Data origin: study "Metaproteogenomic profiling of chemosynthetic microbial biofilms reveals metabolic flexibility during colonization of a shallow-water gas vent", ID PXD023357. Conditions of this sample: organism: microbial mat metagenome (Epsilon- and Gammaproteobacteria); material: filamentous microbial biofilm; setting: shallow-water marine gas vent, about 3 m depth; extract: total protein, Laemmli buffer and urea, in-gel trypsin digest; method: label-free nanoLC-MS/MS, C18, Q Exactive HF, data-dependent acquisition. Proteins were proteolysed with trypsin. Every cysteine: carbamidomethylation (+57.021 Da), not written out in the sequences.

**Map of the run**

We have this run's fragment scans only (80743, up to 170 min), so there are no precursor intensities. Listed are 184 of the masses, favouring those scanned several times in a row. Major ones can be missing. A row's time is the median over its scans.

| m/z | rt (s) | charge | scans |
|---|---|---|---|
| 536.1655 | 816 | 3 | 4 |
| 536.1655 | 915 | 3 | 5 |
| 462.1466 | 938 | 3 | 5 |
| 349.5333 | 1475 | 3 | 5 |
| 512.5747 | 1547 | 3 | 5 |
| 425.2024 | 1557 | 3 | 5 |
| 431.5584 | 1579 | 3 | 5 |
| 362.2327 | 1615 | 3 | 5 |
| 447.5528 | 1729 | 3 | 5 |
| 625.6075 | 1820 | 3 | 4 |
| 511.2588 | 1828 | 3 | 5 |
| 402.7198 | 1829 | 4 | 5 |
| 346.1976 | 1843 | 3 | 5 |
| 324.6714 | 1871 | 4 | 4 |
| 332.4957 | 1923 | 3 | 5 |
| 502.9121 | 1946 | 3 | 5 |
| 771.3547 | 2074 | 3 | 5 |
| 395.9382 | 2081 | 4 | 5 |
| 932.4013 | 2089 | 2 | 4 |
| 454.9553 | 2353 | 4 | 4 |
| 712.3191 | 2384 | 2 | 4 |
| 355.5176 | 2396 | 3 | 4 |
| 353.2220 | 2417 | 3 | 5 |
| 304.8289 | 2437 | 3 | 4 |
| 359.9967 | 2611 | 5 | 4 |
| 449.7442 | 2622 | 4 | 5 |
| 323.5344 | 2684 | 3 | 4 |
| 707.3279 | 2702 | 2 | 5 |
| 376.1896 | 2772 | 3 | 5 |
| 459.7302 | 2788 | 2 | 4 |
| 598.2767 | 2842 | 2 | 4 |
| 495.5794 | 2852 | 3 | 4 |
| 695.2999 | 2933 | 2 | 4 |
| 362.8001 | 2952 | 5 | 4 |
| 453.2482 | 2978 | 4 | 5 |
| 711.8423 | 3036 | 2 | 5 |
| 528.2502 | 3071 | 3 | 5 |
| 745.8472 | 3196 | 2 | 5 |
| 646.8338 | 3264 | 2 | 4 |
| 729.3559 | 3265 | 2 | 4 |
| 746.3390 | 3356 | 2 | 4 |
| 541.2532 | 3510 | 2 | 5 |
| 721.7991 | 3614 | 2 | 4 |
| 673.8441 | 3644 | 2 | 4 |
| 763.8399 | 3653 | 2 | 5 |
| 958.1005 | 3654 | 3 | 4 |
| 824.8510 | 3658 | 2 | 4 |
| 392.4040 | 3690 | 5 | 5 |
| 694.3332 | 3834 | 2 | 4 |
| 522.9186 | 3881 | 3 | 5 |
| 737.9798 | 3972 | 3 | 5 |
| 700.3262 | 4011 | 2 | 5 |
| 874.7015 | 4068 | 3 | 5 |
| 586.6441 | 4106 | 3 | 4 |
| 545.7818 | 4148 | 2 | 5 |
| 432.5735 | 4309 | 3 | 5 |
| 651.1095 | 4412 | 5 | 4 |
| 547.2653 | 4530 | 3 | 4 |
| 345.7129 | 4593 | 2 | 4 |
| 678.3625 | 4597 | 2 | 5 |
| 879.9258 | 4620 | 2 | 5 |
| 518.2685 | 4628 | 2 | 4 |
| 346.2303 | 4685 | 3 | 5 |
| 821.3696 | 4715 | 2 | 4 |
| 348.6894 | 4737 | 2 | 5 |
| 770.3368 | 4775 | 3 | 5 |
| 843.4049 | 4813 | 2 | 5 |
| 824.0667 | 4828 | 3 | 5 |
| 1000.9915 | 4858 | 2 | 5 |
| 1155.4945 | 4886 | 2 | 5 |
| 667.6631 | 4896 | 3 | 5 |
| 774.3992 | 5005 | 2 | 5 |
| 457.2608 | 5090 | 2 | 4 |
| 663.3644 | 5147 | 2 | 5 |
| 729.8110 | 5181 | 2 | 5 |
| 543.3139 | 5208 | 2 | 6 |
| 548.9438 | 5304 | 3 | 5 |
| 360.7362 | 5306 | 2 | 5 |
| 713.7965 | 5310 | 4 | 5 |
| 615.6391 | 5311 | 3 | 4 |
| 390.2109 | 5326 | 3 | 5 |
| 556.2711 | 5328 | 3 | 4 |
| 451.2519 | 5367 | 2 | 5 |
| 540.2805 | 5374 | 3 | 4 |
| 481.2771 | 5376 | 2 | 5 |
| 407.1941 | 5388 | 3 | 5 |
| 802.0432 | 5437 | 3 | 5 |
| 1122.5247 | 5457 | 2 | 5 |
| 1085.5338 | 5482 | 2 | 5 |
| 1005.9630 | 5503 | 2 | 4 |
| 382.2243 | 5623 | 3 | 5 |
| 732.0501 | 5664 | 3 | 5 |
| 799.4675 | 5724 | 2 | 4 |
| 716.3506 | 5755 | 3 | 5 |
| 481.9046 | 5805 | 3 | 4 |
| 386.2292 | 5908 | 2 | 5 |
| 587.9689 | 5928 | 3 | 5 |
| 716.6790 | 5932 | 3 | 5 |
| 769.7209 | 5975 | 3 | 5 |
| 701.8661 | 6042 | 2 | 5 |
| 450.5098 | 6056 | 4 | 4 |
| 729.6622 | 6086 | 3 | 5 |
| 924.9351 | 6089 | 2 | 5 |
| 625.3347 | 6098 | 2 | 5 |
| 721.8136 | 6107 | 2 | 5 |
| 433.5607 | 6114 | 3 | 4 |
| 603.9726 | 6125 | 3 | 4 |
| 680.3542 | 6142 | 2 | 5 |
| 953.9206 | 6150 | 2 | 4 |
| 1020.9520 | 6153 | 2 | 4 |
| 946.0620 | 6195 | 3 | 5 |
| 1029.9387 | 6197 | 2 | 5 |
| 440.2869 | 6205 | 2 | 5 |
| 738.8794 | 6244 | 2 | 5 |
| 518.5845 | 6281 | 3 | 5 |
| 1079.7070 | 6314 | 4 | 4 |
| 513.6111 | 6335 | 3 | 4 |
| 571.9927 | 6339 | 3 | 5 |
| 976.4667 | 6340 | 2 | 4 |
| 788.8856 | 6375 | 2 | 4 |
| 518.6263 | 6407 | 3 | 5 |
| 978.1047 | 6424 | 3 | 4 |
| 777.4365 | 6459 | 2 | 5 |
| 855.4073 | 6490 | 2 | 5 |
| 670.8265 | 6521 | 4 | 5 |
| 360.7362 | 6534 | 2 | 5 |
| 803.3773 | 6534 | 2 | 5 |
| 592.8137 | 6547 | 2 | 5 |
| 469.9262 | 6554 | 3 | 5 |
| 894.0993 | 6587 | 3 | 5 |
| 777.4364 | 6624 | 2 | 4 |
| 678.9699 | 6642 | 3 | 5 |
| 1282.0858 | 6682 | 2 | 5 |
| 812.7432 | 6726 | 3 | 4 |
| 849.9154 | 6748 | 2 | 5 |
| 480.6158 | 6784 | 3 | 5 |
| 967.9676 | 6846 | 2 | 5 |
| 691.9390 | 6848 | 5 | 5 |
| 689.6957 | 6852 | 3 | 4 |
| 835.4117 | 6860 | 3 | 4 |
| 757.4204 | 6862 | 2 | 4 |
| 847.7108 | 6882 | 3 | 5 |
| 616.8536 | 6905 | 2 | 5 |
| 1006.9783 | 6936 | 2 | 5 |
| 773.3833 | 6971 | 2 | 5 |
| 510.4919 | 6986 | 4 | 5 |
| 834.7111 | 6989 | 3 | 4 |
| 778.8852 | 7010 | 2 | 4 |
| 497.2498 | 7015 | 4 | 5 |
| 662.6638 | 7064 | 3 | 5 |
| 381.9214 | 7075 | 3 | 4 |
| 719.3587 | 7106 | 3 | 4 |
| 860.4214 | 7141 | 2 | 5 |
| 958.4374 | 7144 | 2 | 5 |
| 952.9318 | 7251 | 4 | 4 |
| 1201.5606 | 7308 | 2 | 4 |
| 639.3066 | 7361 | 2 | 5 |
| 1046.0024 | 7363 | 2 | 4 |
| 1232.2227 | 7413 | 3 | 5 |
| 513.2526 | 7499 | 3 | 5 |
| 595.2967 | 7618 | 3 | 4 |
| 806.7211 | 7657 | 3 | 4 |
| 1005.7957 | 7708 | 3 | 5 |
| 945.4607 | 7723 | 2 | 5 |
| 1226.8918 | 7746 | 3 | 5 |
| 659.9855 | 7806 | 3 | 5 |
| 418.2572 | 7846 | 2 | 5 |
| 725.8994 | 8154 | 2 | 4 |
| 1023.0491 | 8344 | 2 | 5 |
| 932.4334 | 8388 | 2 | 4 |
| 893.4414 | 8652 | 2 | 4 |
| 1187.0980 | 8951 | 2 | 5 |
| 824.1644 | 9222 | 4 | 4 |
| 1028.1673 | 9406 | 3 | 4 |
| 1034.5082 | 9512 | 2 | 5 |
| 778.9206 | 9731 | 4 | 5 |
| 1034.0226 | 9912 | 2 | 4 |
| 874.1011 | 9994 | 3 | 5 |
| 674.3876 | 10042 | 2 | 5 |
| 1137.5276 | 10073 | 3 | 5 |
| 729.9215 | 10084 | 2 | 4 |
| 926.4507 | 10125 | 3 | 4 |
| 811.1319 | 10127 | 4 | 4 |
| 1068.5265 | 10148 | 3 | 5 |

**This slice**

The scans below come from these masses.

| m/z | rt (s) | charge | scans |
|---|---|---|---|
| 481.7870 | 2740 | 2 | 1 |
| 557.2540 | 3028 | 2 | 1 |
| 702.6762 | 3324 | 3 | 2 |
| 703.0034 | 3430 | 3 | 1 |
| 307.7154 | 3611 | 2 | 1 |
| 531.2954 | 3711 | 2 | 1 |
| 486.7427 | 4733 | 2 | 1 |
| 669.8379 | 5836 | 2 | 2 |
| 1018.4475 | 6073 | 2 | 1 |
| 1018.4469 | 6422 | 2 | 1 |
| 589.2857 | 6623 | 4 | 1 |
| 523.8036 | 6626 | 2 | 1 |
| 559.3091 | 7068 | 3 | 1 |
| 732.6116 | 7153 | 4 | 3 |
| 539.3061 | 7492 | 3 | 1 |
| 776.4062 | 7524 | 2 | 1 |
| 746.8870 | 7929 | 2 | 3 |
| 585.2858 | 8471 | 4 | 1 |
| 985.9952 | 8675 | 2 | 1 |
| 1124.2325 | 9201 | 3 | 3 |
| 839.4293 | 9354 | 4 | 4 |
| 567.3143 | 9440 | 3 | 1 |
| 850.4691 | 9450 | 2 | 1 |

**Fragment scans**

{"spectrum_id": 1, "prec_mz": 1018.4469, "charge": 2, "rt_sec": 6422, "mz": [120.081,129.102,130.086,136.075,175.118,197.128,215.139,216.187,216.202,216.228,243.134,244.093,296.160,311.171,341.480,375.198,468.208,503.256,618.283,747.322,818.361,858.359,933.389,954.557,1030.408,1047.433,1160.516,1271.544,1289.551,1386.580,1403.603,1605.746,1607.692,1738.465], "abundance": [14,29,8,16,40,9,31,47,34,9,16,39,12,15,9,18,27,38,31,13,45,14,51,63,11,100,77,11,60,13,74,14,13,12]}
Ions assigned: 120.081: immonium F; 175.118: y_1; 215.139: a_2; 243.134: b_2; 244.093: NE internal; 296.160: b_3-H2O; 375.198: y_3; 468.208: b_5-H2O; 503.256: y_4; 618.283: y_5; 747.322: b_7; 818.361: y_7; 858.359: b_8-H2O; 933.389: y_8; 1030.408: y_9-NH3; 1047.433: y_9; 1160.516: y_10; 1271.544: b_12-H2O; 1289.551: b_12; 1386.580: y_12-NH3; 1403.603: y_12; 1607.692: y_14
ID: ELAN(deam)GFNELNDAEDQAER
Conf.: 90%

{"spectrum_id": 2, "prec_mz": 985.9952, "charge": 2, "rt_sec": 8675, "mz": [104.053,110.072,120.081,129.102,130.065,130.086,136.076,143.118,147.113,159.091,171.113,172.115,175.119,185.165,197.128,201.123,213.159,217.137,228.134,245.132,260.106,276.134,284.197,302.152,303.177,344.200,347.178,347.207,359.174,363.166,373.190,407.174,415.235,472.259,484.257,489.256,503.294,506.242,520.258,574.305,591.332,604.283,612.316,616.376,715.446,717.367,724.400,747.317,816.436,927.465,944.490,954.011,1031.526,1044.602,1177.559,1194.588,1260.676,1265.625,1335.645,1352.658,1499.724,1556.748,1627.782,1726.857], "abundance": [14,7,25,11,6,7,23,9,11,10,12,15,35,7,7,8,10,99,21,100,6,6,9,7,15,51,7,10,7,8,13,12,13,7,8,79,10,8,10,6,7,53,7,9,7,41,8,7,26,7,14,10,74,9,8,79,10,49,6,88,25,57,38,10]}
Ions assigned: -
ID: no reliable match

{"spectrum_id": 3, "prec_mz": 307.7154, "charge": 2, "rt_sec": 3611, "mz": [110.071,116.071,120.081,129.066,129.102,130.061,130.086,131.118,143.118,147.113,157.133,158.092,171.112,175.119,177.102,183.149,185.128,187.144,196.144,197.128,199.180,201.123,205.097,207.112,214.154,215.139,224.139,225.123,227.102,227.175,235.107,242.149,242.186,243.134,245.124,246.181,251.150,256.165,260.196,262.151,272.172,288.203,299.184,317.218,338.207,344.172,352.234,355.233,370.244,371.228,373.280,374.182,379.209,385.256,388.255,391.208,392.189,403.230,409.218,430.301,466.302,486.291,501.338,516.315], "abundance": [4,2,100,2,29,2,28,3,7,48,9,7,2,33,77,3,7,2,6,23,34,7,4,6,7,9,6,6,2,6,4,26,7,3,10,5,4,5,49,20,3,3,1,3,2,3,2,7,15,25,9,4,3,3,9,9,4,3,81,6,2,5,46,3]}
Ions assigned: -
ID: unidentified

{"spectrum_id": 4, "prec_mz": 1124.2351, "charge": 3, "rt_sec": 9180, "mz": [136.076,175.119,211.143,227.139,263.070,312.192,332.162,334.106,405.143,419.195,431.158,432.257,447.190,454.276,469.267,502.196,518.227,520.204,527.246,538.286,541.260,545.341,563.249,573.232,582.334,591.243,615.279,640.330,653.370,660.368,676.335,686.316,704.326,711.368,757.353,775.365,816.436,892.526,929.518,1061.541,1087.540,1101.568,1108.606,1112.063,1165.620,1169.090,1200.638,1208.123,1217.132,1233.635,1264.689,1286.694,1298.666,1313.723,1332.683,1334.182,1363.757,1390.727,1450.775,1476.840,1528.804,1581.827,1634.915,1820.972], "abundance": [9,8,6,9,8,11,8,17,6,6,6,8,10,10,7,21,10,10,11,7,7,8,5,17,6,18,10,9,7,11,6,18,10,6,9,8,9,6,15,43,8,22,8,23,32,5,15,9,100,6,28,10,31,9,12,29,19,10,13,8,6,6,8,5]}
Ions assigned: 136.076: immonium Y; 211.143: PI internal; 263.070: DM(ox) internal; 312.192: PIT internal; 332.162: M(ox)AI internal; 334.106: DM(ox)A internal; 447.190: DM(ox)AI internal; 454.276: y_4; 502.196: b_5-H2O; 520.204: b_5; 527.246: b_6-CH4SO; 541.260: PQSEV internal; 563.249: a_6; 573.232: b_6-H2O; 582.334: y_5; 591.243: b_6; 640.330: b_7-CH4SO; 653.370: y_6; 676.335: a_7; 686.316: b_7-H2O; 704.326: b_7; 711.368: b_8-CH4SO; 757.353: b_8-H2O; 775.365: b_8; 816.436: y_7; 929.518: y_8; 1061.541: y_19²⁺; 1101.568: y_10; 1112.063: y_20²⁺; 1200.638: y_11; 1208.123: y_22-H2O²⁺; 1217.132: y_22²⁺; 1298.666: y_23²⁺; 1313.723: y_12; 1334.182: y_24²⁺; 1390.727: y_25²⁺; 1450.775: y_13; 1581.827: y_14
ID: ASVDM(ox)AIAYPITPQSEVMHLVGDIYAQGHIK
Conf.: 99%

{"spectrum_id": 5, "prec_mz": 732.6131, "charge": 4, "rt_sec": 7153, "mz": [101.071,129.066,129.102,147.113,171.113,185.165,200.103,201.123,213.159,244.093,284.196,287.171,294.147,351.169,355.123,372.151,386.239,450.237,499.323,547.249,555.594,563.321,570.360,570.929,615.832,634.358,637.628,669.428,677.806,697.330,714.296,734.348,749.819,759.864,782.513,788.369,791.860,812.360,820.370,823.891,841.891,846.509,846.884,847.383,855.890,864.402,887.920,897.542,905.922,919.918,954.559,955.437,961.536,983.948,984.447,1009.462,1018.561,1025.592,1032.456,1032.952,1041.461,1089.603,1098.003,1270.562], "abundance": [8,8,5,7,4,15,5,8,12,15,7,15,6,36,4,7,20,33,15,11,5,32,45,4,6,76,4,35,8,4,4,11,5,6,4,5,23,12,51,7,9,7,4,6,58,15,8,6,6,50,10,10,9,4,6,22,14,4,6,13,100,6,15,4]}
Ions assigned: 101.071: immonium Q; 129.102: y_1-H2O; 147.113: y_1; 185.165: a_2; 213.159: b_2; 244.093: AGD internal; 284.196: IVA internal; 287.171: y_3-CH4SO; 294.147: y_2; 351.169: y_3; 372.151: QAGD internal; 499.323: y_5-CH4SO; 563.321: y_5; 570.360: y_6-CH4SO; 634.358: y_6; 669.428: y_7-CH4SO; 782.513: y_8-CH4SO; 846.509: y_8; 846.884: b_15-NH3²⁺; 847.383: b_15-NH3²⁺ iso1; 897.542: y_9-CH4SO; 954.559: y_10-CH4SO; 961.536: y_9; 1018.561: y_10; 1025.592: y_11-CH4SO; 1032.456: b_19-NH3²⁺; 1032.952: b_19-NH3²⁺ iso1; 1089.603: y_11
ID: IVEMHANQRN(deam)ELDSAQAGDIVAVLGM(ox)K at M+1
Conf.: 40%
Alternatives: IVEMHAN(deam)QRNELDSAQAGDIVAVLGM(ox)K at M+1 - 25%; IVEMHANQRNELDSAQ(deam)AGDIVAVLGM(ox)K at M+1 - 15%; IVEMHANQ(deam)RNELDSAQAGDIVAVLGM(ox)K at M+1 - 10%; other - 10%

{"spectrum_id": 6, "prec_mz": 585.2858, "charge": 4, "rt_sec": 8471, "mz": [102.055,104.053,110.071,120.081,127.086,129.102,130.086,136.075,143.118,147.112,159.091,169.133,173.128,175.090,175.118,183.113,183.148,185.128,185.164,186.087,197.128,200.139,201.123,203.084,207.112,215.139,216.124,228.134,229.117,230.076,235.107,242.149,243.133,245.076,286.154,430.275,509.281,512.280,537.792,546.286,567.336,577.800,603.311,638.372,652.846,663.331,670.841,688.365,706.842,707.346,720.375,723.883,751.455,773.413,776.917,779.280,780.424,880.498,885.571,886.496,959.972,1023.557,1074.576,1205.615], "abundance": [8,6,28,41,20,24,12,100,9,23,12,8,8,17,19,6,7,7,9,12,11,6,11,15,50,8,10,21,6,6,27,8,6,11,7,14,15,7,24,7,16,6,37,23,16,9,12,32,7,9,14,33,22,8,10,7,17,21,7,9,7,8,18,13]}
Ions assigned: 102.055: immonium E; 104.053: immonium M; 110.071: immonium H; 136.075: immonium Y; 175.118: y_1; 185.128: LA internal; 186.087: AN internal; 207.112: a_2; 215.139: EL-CO internal; 230.076: ND internal; 235.107: b_2; 242.149: AAV internal; 243.133: EL internal; 245.076: DE internal; 430.275: y_4; 509.281: y_9²⁺; 537.792: y_10²⁺; 567.336: y_5; 603.311: y_11²⁺; 638.372: y_6; 652.846: y_12²⁺; 688.365: y_13²⁺; 723.883: y_14²⁺; 751.455: y_7; 779.280: b_7; 780.424: y_15²⁺; 880.498: y_8; 959.972: y_18²⁺; 1074.576: y_10; 1205.615: y_11
ID: YAANDDELAAVMGHEIAHALAR
Conf.: 99%

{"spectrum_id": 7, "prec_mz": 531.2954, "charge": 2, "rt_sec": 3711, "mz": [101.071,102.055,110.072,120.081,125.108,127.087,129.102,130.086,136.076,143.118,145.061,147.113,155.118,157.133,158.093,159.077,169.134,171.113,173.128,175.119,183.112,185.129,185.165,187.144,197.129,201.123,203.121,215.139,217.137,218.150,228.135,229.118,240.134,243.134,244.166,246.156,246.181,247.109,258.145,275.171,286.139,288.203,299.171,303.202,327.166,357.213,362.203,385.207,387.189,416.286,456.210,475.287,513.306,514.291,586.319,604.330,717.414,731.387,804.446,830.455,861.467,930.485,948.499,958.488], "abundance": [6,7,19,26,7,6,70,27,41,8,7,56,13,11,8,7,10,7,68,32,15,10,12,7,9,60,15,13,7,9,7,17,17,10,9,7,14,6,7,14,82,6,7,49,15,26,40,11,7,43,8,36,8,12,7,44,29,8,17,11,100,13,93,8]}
Ions assigned: 129.102: y_1-H2O; 130.086: y_1-NH3; 145.061: SG internal; 147.113: y_1; 173.128: a_2; 183.112: b_2-H2O; 201.123: b_2; 215.139: IQ(deam)-CO internal; 218.150: y_2; 240.134: b_3-H2O; 243.134: IQ(deam) internal; 258.145: b_3; 275.171: y_3; 327.166: b_4-H2O; 362.203: y_4; 387.189: GSIQ(deam) internal; 475.287: y_5; 586.319: y_6-H2O; 604.330: y_6; 717.414: y_7; 804.446: y_8; 861.467: y_9; 930.485: y_10-H2O; 948.499: y_10
ID: LSGSIQ(deam)ISGAK
Conf.: 99%

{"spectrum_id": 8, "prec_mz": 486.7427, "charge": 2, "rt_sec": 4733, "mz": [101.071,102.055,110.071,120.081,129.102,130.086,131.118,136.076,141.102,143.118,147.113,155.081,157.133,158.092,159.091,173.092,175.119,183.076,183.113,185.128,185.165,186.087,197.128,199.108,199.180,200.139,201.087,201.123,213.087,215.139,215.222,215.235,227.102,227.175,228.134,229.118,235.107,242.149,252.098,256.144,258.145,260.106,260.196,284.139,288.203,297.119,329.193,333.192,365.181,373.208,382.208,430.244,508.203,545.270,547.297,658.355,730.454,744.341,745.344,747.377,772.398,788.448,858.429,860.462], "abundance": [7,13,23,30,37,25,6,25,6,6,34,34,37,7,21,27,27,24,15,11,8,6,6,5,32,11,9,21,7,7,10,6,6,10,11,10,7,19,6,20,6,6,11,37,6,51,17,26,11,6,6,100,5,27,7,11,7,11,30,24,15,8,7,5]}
Ions assigned: 102.055: a_1; 129.102: y_1-H2O; 130.086: y_1-NH3; 147.113: y_1; 159.091: immonium W; 173.092: a_2; 183.076: b_2-H2O; 201.087: b_2; 297.119: b_3-H2O; 333.192: y_2; 430.244: y_3; 545.270: y_4; 658.355: y_5; 772.398: y_6
ID: EANLDPWK
Conf.: 98%

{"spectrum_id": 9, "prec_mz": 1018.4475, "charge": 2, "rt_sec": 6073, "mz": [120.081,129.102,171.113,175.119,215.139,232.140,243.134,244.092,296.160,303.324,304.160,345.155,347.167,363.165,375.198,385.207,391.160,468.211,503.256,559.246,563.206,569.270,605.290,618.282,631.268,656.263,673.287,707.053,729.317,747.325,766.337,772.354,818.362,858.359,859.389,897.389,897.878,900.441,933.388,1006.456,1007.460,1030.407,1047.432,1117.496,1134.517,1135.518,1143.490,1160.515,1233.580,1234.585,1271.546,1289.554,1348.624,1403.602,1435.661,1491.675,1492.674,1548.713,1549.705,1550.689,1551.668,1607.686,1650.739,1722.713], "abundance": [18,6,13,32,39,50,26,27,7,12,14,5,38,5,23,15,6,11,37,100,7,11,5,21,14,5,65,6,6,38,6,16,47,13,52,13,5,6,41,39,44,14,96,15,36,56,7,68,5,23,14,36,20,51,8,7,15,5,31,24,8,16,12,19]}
The same precursor as scan 1, but 6 min earlier. The peaks in common include that scan's y_4, y_5, y_7, y_8, y_9, y_10, y_12 and y_14.
Ions assigned: 120.081: immonium F; 175.119: y_1; 215.139: a_2; 243.134: b_2; 244.092: NE internal; 296.160: b_3-H2O; 304.160: y_2; 375.198: y_3; 391.160: FNE internal; 468.211: b_5-H2O; 503.256: y_4; 618.282: y_5; 729.317: b_7-H2O; 747.325: b_7; 818.362: y_7; 858.359: b_8-H2O; 933.388: y_8; 1030.407: y_9-NH3; 1047.432: y_9; 1143.490: y_10-NH3; 1160.515: y_10; 1271.546: b_12-H2O; 1289.554: b_12; 1403.602: y_12; 1607.686: y_14; 1722.713: y_15
ID: ELAN(deam)GFNELNDAEDQAER
Conf.: 99%

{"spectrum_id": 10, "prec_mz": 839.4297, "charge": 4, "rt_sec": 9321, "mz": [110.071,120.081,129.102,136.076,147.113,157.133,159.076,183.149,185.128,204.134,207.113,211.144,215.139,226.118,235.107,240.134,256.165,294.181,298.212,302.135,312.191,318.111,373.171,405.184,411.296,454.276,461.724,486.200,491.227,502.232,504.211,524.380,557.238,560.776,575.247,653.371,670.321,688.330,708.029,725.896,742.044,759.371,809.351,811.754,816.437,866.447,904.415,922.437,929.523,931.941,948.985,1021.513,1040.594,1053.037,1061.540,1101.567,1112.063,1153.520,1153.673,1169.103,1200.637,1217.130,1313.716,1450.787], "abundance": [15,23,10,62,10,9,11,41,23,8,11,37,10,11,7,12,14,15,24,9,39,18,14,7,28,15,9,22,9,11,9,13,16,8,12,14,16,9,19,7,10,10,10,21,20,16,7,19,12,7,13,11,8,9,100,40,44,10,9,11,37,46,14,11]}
Relative to scan 4, this peptide measures about 15.99 Da lighter. Recurring here: scan 4's y_8, y_10, y_11, y_12, y_13, y_19²⁺, y_20²⁺ and y_22²⁺. Shifted by that mass: scan 4's b_5 to 504.211, b_6 to 575.247, b_7 to 688.330, b_8 to 759.371.
Ions assigned: 110.071: immonium H; 129.102: y_1-H2O; 136.076: immonium Y; 147.113: y_1; 157.133: AI-CO internal; 159.076: b_2; 183.149: PI-CO internal; 185.128: AI internal; 207.113: AY-CO internal; 211.144: PI internal; 215.139: IT internal; 226.118: PQ internal; 235.107: AY internal; 240.134: b_3-H2O; 256.165: AIA internal; 294.181: PIT-H2O internal; 302.135: SVD internal; 312.191: PIT internal; 318.111: DMA internal; 373.171: b_4; 454.276: y_4; 486.200: b_5-H2O; 504.211: b_5; 557.238: b_6-H2O; 575.247: b_6; 653.371: y_6; 670.321: b_7-H2O; 688.330: b_7; 708.029: y_19³⁺; 725.896: y_13²⁺; 759.371: b_8; 811.754: y_22³⁺; 816.437: y_7; 904.415: b_9-H2O; 922.437: b_9; 929.523: y_8; 948.985: y_17²⁺; 1053.037: y_19-NH3²⁺; 1061.540: y_19²⁺; 1101.567: y_10; 1112.063: y_20²⁺; 1200.637: y_11; 1217.130: y_22²⁺; 1313.716: y_12; 1450.787: y_13
ID: ASVDMAIAYPITPQSEVMHLVGDIYAQGHIK
Conf.: 99%

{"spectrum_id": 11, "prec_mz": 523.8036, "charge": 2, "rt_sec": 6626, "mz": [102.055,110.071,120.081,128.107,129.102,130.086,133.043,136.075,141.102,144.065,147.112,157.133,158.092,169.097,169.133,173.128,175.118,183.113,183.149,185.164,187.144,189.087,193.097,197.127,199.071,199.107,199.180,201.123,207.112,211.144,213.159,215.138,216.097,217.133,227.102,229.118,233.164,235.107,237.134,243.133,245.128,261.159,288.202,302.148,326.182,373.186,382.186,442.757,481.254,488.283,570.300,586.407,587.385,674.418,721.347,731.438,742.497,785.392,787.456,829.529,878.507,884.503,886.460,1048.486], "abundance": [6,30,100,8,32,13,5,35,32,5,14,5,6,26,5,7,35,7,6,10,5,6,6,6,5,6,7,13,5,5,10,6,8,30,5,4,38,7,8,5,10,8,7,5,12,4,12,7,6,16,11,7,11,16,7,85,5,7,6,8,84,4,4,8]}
Ions assigned: 120.081: immonium F; 141.102: a_2; 158.092: y_1-NH3; 169.097: b_2; 175.118: y_1; 185.164: VL-CO internal; 213.159: VL internal; 217.133: PF-CO internal; 245.128: PF internal; 288.202: y_2; 302.148: PFG internal; 373.186: b_4; 488.283: y_9²⁺; 587.385: y_5; 674.418: y_6; 731.438: y_7; 878.507: y_8
ID: APFGSSVLLR
Conf.: 99%

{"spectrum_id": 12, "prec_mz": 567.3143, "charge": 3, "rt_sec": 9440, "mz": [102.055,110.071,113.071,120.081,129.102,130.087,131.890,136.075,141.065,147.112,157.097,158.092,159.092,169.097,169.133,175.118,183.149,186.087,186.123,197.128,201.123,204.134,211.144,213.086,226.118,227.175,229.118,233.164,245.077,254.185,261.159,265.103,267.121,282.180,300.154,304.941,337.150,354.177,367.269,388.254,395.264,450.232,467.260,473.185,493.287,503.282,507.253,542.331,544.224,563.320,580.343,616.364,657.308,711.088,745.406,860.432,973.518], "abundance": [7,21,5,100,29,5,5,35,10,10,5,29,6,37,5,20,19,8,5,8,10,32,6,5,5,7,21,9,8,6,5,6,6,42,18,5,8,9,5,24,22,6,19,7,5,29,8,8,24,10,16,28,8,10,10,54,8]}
Ions assigned: 102.055: immonium E; 120.081: immonium F; 129.102: y_1-H2O; 130.087: y_1-NH3; 147.112: y_1; 158.092: a_2; 169.097: AP internal; 186.087: b_2; 186.123: y_2-H2O; 201.123: ID-CO internal; 204.134: y_2; 227.175: II internal; 229.118: ID internal; 233.164: IF-CO internal; 245.077: DE internal; 261.159: IF internal; 282.180: PAI internal; 300.154: IDA internal; 337.150: b_4-NH3; 354.177: b_4; 388.254: y_4; 395.264: PAII internal; 450.232: b_5-NH3; 467.260: b_5; 473.185: DEID internal; 503.282: y_5; 542.331: PAIIF internal; 563.320: b_6-NH3; 580.343: b_6; 616.364: y_6; 745.406: y_7; 860.432: y_8; 973.518: y_9
ID: NAPAIIFIDEIDAIGK
Conf.: 99%

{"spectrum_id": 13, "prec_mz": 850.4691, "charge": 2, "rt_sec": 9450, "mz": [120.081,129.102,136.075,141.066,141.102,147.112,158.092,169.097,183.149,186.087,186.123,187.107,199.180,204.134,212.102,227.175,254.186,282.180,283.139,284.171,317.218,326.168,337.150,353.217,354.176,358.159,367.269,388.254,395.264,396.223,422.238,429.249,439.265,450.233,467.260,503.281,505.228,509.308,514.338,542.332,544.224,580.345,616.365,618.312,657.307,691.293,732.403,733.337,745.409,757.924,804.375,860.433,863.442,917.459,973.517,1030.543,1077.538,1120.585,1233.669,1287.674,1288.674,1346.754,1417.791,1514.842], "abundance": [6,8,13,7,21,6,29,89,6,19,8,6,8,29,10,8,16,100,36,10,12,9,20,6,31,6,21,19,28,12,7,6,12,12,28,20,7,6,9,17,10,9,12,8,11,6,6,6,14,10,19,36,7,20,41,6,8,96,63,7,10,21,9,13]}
The same neutral mass as scan 12, in a different charge state and at about the same time. Recurring here: scan 12's y_1, y_2, y_4, y_5, y_6, y_7, y_8 and y_9.
Ions assigned: 120.081: immonium F; 129.102: y_1-H2O; 141.102: AP-CO internal; 147.112: y_1; 158.092: a_2; 169.097: AP internal; 186.087: b_2; 186.123: y_2-H2O; 187.107: y_2-NH3; 199.180: II-CO internal; 204.134: y_2; 227.175: II internal; 282.180: PAI internal; 283.139: b_3; 317.218: y_3; 337.150: b_4-NH3; 353.217: APAI internal; 354.176: b_4; 358.159: IDE internal; 388.254: y_4; 395.264: PAII internal; 439.265: a_5; 450.233: b_5-NH3; 467.260: b_5; 503.281: y_5; 505.228: FIDE internal; 542.332: PAIIF internal; 580.345: b_6; 616.365: y_6; 745.409: y_7; 757.924: y_14²⁺; 860.433: y_8; 973.517: y_9; 1120.585: y_10; 1233.669: y_11; 1346.754: y_12; 1417.791: y_13; 1514.842: y_14
ID: NAPAIIFIDEIDAIGK
Conf.: 99%

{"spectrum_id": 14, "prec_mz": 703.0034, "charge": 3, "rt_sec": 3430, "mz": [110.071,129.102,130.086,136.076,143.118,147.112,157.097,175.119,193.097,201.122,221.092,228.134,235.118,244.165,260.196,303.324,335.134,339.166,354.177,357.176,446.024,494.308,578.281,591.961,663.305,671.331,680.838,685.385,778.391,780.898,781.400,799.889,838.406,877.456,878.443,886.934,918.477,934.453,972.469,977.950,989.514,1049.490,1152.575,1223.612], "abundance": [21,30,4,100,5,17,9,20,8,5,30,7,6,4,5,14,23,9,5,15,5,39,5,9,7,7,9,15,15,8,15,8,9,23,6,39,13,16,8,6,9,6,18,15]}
Ions assigned: 110.071: immonium H; 129.102: y_1-H2O; 130.086: y_1-NH3; 136.076: immonium Y; 147.112: y_1; 193.097: a_2; 201.122: SL internal; 221.092: b_2; 235.118: HP internal; 260.196: y_2; 335.134: b_3; 494.308: y_4; 680.838: y_12²⁺; 780.898: y_14²⁺; 781.400: y_14²⁺ iso1; 838.406: y_15²⁺; 886.934: y_16²⁺; 918.477: y_8; 972.469: y_18²⁺; 989.514: y_9; 1152.575: y_10; 1223.612: y_11
ID: YGNPN(deam)SLHAYAGETHPHIK
Conf.: 98%

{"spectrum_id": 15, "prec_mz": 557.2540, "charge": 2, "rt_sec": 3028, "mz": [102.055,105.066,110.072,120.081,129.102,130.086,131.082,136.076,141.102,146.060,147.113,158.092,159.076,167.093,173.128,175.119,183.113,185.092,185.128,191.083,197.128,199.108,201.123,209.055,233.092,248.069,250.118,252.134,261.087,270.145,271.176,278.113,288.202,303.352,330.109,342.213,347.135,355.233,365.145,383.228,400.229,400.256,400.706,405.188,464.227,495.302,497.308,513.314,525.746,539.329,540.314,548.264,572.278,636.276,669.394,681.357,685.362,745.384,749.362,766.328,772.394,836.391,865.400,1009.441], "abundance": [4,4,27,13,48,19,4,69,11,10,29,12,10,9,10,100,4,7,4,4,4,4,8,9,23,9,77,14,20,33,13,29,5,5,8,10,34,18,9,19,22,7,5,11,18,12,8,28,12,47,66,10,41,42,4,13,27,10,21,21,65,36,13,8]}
Ions assigned: 136.076: immonium Y; 158.092: y_1-NH3; 175.119: y_1; 250.118: a_2; 261.087: b_2-NH3; 278.113: b_2; 347.135: b_3-H2O; 365.145: b_3; 400.229: y_4-CH4SO; 464.227: y_4; 572.278: y_6-CH4SO; 636.276: y_6; 685.362: y_7-CH4SO; 749.362: y_7; 772.394: y_8-CH4SO; 836.391: y_8
ID: NYSIGDAM(ox)AR
Conf.: 99%

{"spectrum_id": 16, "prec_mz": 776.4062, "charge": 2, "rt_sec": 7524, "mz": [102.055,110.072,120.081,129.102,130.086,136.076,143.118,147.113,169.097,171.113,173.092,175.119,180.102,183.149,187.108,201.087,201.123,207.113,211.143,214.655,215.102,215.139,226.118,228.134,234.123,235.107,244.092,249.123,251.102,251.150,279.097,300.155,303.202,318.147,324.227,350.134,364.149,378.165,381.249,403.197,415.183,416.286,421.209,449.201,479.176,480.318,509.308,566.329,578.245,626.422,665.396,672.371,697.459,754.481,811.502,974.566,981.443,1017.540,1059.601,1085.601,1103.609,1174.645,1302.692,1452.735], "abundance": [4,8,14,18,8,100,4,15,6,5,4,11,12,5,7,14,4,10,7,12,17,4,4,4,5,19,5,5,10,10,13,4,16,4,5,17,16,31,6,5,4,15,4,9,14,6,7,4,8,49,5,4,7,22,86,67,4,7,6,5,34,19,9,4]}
Ions assigned: 102.055: immonium E; 129.102: y_1-H2O; 130.086: y_1-NH3; 136.076: immonium Y; 143.118: LG-CO internal; 147.113: y_1; 169.097: AP internal; 171.113: LG internal; 173.092: AE-CO internal; 183.149: PL-CO internal; 187.108: a_2; 201.087: AE internal; 207.113: YA-CO internal; 211.143: PL internal; 215.102: b_2; 226.118: GAP internal; 235.107: YA internal; 251.102: DY-CO internal; 279.097: DY internal; 303.202: y_3; 324.227: PLL internal; 350.134: DYA internal; 364.149: YAE internal; 378.165: b_3; 381.249: PLLG internal; 416.286: y_4; 421.209: a_4; 449.201: b_4; 479.176: DYAE internal; 480.318: PLLGV internal; 578.245: b_5; 626.422: y_6; 697.459: y_7; 754.481: y_8; 811.502: y_9; 974.566: y_10; 1085.601: y_11-H2O; 1103.609: y_11; 1174.645: y_12; 1452.735: y_14
ID: VDYAEYGGAPLLGVK
Conf.: 99%

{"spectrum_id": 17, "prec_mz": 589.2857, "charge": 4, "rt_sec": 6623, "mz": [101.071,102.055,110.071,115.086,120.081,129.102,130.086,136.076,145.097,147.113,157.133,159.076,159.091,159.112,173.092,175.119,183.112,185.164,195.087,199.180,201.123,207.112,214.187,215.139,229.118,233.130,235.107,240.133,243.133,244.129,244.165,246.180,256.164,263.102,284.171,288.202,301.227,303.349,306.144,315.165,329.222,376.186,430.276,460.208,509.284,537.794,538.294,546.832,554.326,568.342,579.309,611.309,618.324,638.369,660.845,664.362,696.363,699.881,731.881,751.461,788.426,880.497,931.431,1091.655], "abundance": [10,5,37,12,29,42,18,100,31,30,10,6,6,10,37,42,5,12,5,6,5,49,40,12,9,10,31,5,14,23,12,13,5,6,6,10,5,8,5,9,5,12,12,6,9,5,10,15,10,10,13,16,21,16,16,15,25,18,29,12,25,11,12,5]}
Against scan 6, the neutral mass is about 16.00 Da heavier. The peaks in common include scan 6's b_2, y_1, y_4, y_6, y_7, y_8, y_9²⁺ and y_10²⁺. Shifted by that mass, divided by the ion's charge: that scan's y_11²⁺ to 611.309, y_12²⁺ to 660.845, y_13²⁺ to 696.363, y_14²⁺ to 731.881, y_15²⁺ to 788.426.
Ions assigned: 102.055: immonium E; 110.071: immonium H; 136.076: immonium Y; 175.119: y_1; 195.087: GH internal; 207.112: a_2; 215.139: EL-CO internal; 235.107: b_2; 243.133: EL internal; 256.164: LAA internal; 284.171: y_5²⁺; 306.144: b_3; 430.276: y_4; 509.284: y_9²⁺; 537.794: y_10²⁺; 579.309: y_11-CH4SO²⁺; 611.309: y_11²⁺; 638.369: y_6; 660.845: y_12²⁺; 664.362: y_13-CH4SO²⁺; 696.363: y_13²⁺; 699.881: y_14-CH4SO²⁺; 731.881: y_14²⁺; 751.461: y_7; 788.426: y_15²⁺; 880.497: y_8
ID: YAANDDELAAVM(ox)GHEIAHALAR
Conf.: 99%

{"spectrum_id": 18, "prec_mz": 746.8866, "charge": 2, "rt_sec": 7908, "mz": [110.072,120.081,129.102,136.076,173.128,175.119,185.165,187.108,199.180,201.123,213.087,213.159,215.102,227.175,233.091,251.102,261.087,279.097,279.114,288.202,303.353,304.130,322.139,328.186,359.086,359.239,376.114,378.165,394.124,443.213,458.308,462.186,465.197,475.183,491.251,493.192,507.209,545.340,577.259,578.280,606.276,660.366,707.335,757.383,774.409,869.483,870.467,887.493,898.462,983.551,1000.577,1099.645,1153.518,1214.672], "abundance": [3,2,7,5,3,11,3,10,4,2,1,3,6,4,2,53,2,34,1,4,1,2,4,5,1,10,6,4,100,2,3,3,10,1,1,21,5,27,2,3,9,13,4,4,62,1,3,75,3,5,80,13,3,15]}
Ions assigned: 136.076: immonium Y; 175.119: y_1; 251.102: a_2; 261.087: b_2-H2O; 279.097: b_2; 288.202: y_2; 328.186: DVL internal; 359.239: y_3; 376.114: b_3-H2O; 378.165: YDV internal; 394.124: b_3; 458.308: y_4; 465.197: a_4; 475.183: b_4-H2O; 491.251: YDVL internal; 493.192: b_4; 578.280: a_5; 606.276: b_5
ID: DYDVLLDEAVALR at M+1
Conf.: 99%

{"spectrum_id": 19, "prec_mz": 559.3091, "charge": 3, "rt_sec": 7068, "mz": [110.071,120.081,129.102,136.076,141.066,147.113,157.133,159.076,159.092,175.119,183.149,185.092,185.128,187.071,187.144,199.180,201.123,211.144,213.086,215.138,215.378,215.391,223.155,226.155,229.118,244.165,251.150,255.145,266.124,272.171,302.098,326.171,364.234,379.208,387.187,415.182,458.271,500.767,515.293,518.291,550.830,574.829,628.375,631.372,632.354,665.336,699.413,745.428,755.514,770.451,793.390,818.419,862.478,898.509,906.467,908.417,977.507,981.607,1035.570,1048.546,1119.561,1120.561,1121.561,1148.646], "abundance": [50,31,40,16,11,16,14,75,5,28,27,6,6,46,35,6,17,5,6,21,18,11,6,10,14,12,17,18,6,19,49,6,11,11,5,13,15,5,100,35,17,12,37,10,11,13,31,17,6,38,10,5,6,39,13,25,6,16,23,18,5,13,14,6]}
Ions assigned: 110.071: immonium H; 157.133: AL-CO internal; 159.076: a_2; 175.119: y_1; 185.128: AL internal; 187.071: b_2; 201.123: DI-CO internal; 223.155: LH-CO internal; 229.118: DI internal; 251.150: LH internal; 255.145: y_2-NH3; 266.124: HQ internal; 272.171: y_2; 302.098: b_3; 364.234: ILH internal; 379.208: LHQ internal; 387.187: a_4; 415.182: b_4; 458.271: y_4; 515.293: y_5; 518.291: y_10²⁺; 574.829: y_11²⁺; 628.375: y_6; 631.372: y_12²⁺; 699.413: y_7; 745.428: y_14²⁺; 770.451: y_8; 898.509: y_9; 906.467: b_8; 977.507: b_9; 1035.570: y_10; 1048.546: b_10; 1148.646: y_11
ID: N(deam)ADIILHQAALGSVPR
Conf.: 95%

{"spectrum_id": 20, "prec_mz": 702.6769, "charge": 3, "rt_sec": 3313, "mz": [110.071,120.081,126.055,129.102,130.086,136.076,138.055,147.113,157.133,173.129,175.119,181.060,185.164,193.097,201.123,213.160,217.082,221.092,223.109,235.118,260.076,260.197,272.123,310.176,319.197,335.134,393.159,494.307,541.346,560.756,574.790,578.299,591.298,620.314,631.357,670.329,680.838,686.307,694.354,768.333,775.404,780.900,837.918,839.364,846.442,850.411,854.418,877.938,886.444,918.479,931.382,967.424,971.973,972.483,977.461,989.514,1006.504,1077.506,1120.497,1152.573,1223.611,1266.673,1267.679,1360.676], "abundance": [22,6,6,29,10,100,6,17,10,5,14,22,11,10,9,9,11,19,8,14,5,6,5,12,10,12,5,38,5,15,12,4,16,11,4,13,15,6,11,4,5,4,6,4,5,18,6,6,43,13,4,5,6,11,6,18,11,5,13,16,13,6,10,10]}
Against scan 14, this peptide measures about 0.98 Da lighter. Shared peaks include scan 14's y_2, y_4, y_8, y_9, y_10, y_11, y_12²⁺ and y_14²⁺. Moved by the same mass, divided by the ion's charge: that scan's y_15²⁺ to 837.918, y_16²⁺ to 886.444, y_18²⁺ to 971.973.
Ions assigned: 110.071: immonium H; 129.102: y_1-H2O; 130.086: y_1-NH3; 136.076: immonium Y; 147.113: y_1; 173.129: SL-CO internal; 193.097: a_2; 201.123: SL internal; 221.092: b_2; 235.118: HP internal; 260.197: y_2; 335.134: b_3; 494.307: y_4; 591.298: y_16³⁺; 620.314: PNSLHA internal; 631.357: y_5; 680.838: y_12²⁺; 780.900: y_14²⁺; 837.918: y_15²⁺; 877.938: y_16-NH3²⁺; 886.444: y_16²⁺; 918.479: y_8; 971.973: y_18²⁺; 972.483: y_9-NH3; 989.514: y_9; 1152.573: y_10; 1223.611: y_11; 1360.676: y_12
ID: YGNPNSLHAYAGETHPHIK
Conf.: 99%

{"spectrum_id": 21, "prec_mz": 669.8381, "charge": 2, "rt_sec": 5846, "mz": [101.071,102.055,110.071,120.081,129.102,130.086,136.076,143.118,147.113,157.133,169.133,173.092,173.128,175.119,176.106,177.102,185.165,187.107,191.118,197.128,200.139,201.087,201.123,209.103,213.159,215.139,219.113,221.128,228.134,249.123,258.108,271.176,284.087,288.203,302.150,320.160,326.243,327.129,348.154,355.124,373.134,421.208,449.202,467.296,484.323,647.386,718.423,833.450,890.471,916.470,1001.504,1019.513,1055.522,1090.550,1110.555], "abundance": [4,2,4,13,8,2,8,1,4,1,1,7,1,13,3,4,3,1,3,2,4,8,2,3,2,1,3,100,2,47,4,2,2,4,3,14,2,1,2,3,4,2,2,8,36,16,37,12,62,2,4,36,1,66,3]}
Ions assigned: -
ID: unidentified

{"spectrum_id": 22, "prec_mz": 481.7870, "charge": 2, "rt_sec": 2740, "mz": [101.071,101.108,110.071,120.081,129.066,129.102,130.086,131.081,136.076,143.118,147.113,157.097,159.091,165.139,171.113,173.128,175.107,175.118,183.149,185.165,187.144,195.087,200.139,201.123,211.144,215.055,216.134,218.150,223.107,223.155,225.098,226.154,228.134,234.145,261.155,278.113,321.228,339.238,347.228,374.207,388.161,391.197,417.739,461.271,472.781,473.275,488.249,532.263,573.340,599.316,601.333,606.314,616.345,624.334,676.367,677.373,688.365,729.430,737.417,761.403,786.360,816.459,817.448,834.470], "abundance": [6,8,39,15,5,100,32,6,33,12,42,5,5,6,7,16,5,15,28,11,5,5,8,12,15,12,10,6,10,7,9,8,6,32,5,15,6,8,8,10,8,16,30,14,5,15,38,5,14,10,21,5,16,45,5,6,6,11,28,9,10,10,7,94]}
Ions assigned: 101.108: a_1; 129.102: y_1-H2O; 130.086: y_1-NH3; 136.076: immonium Y; 147.113: y_1; 173.128: IS-CO internal; 183.149: PI-CO internal; 200.139: NI-CO internal; 201.123: IS internal; 211.144: PI internal; 216.134: y_2-H2O; 226.154: b_2; 228.134: NI internal; 234.145: y_2; 278.113: YN internal; 321.228: b_3-H2O; 339.238: b_3; 347.228: y_3; 374.207: PIY internal; 391.197: IYN internal; 417.739: y_7²⁺; 461.271: y_4; 472.781: parent-H2O²⁺; 473.275: parent-NH3²⁺; 488.249: PIYN internal; 599.316: b_5-NH3; 601.333: PIYNI internal; 616.345: b_5; 624.334: y_5; 688.365: PIYNIS internal; 729.430: b_6; 737.417: y_6; 816.459: b_7; 817.448: y_7-NH3; 834.470: y_7
ID: KPIYNISK
Conf.: 99%

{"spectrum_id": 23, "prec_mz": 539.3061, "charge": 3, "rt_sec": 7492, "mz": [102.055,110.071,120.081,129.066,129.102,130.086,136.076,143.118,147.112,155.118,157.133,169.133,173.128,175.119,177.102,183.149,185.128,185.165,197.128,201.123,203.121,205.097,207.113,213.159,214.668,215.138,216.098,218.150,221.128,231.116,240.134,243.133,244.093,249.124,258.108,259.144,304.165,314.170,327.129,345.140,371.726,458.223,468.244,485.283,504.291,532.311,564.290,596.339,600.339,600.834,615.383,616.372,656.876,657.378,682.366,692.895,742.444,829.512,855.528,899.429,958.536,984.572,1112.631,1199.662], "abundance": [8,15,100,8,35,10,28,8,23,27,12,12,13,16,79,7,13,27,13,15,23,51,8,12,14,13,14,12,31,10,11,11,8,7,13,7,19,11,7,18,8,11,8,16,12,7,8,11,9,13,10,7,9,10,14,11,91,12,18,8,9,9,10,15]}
Ions assigned: -
ID: no peptide assigned

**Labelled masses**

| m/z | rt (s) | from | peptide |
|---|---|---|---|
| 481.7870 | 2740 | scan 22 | KPIYNISK |
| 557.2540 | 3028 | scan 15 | NYSIGDAM(ox)AR |
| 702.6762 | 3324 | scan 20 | YGNPNSLHAYAGETHPHIK |
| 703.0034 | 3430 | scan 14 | YGNPN(deam)SLHAYAGETHPHIK |
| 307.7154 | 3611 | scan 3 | unknown |
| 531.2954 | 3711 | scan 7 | LSGSIQ(deam)ISGAK |
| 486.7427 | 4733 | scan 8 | EANLDPWK |
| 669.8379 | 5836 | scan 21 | unknown |
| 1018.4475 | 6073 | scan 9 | ELAN(deam)GFNELNDAEDQAER |
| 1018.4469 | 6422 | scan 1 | ELAN(deam)GFNELNDAEDQAER |
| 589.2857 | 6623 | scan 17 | YAANDDELAAVM(ox)GHEIAHALAR |
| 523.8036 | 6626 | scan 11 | APFGSSVLLR |
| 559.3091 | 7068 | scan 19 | N(deam)ADIILHQAALGSVPR |
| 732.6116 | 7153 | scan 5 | IVEMHANQRN(deam)ELDSAQAGDIVAVLGM(ox)K at M+1 (uncertain) |
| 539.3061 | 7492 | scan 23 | unknown |
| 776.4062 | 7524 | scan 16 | VDYAEYGGAPLLGVK |
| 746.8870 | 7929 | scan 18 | DYDVLLDEAVALR at M+1 |
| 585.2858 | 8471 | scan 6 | YAANDDELAAVMGHEIAHALAR |
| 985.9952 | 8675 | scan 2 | unknown |
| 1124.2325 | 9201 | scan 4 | ASVDM(ox)AIAYPITPQSEVMHLVGDIYAQGHIK |
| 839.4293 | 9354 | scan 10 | ASVDMAIAYPITPQSEVMHLVGDIYAQGHIK |
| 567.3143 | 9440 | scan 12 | NAPAIIFIDEIDAIGK |
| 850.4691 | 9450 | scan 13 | NAPAIIFIDEIDAIGK |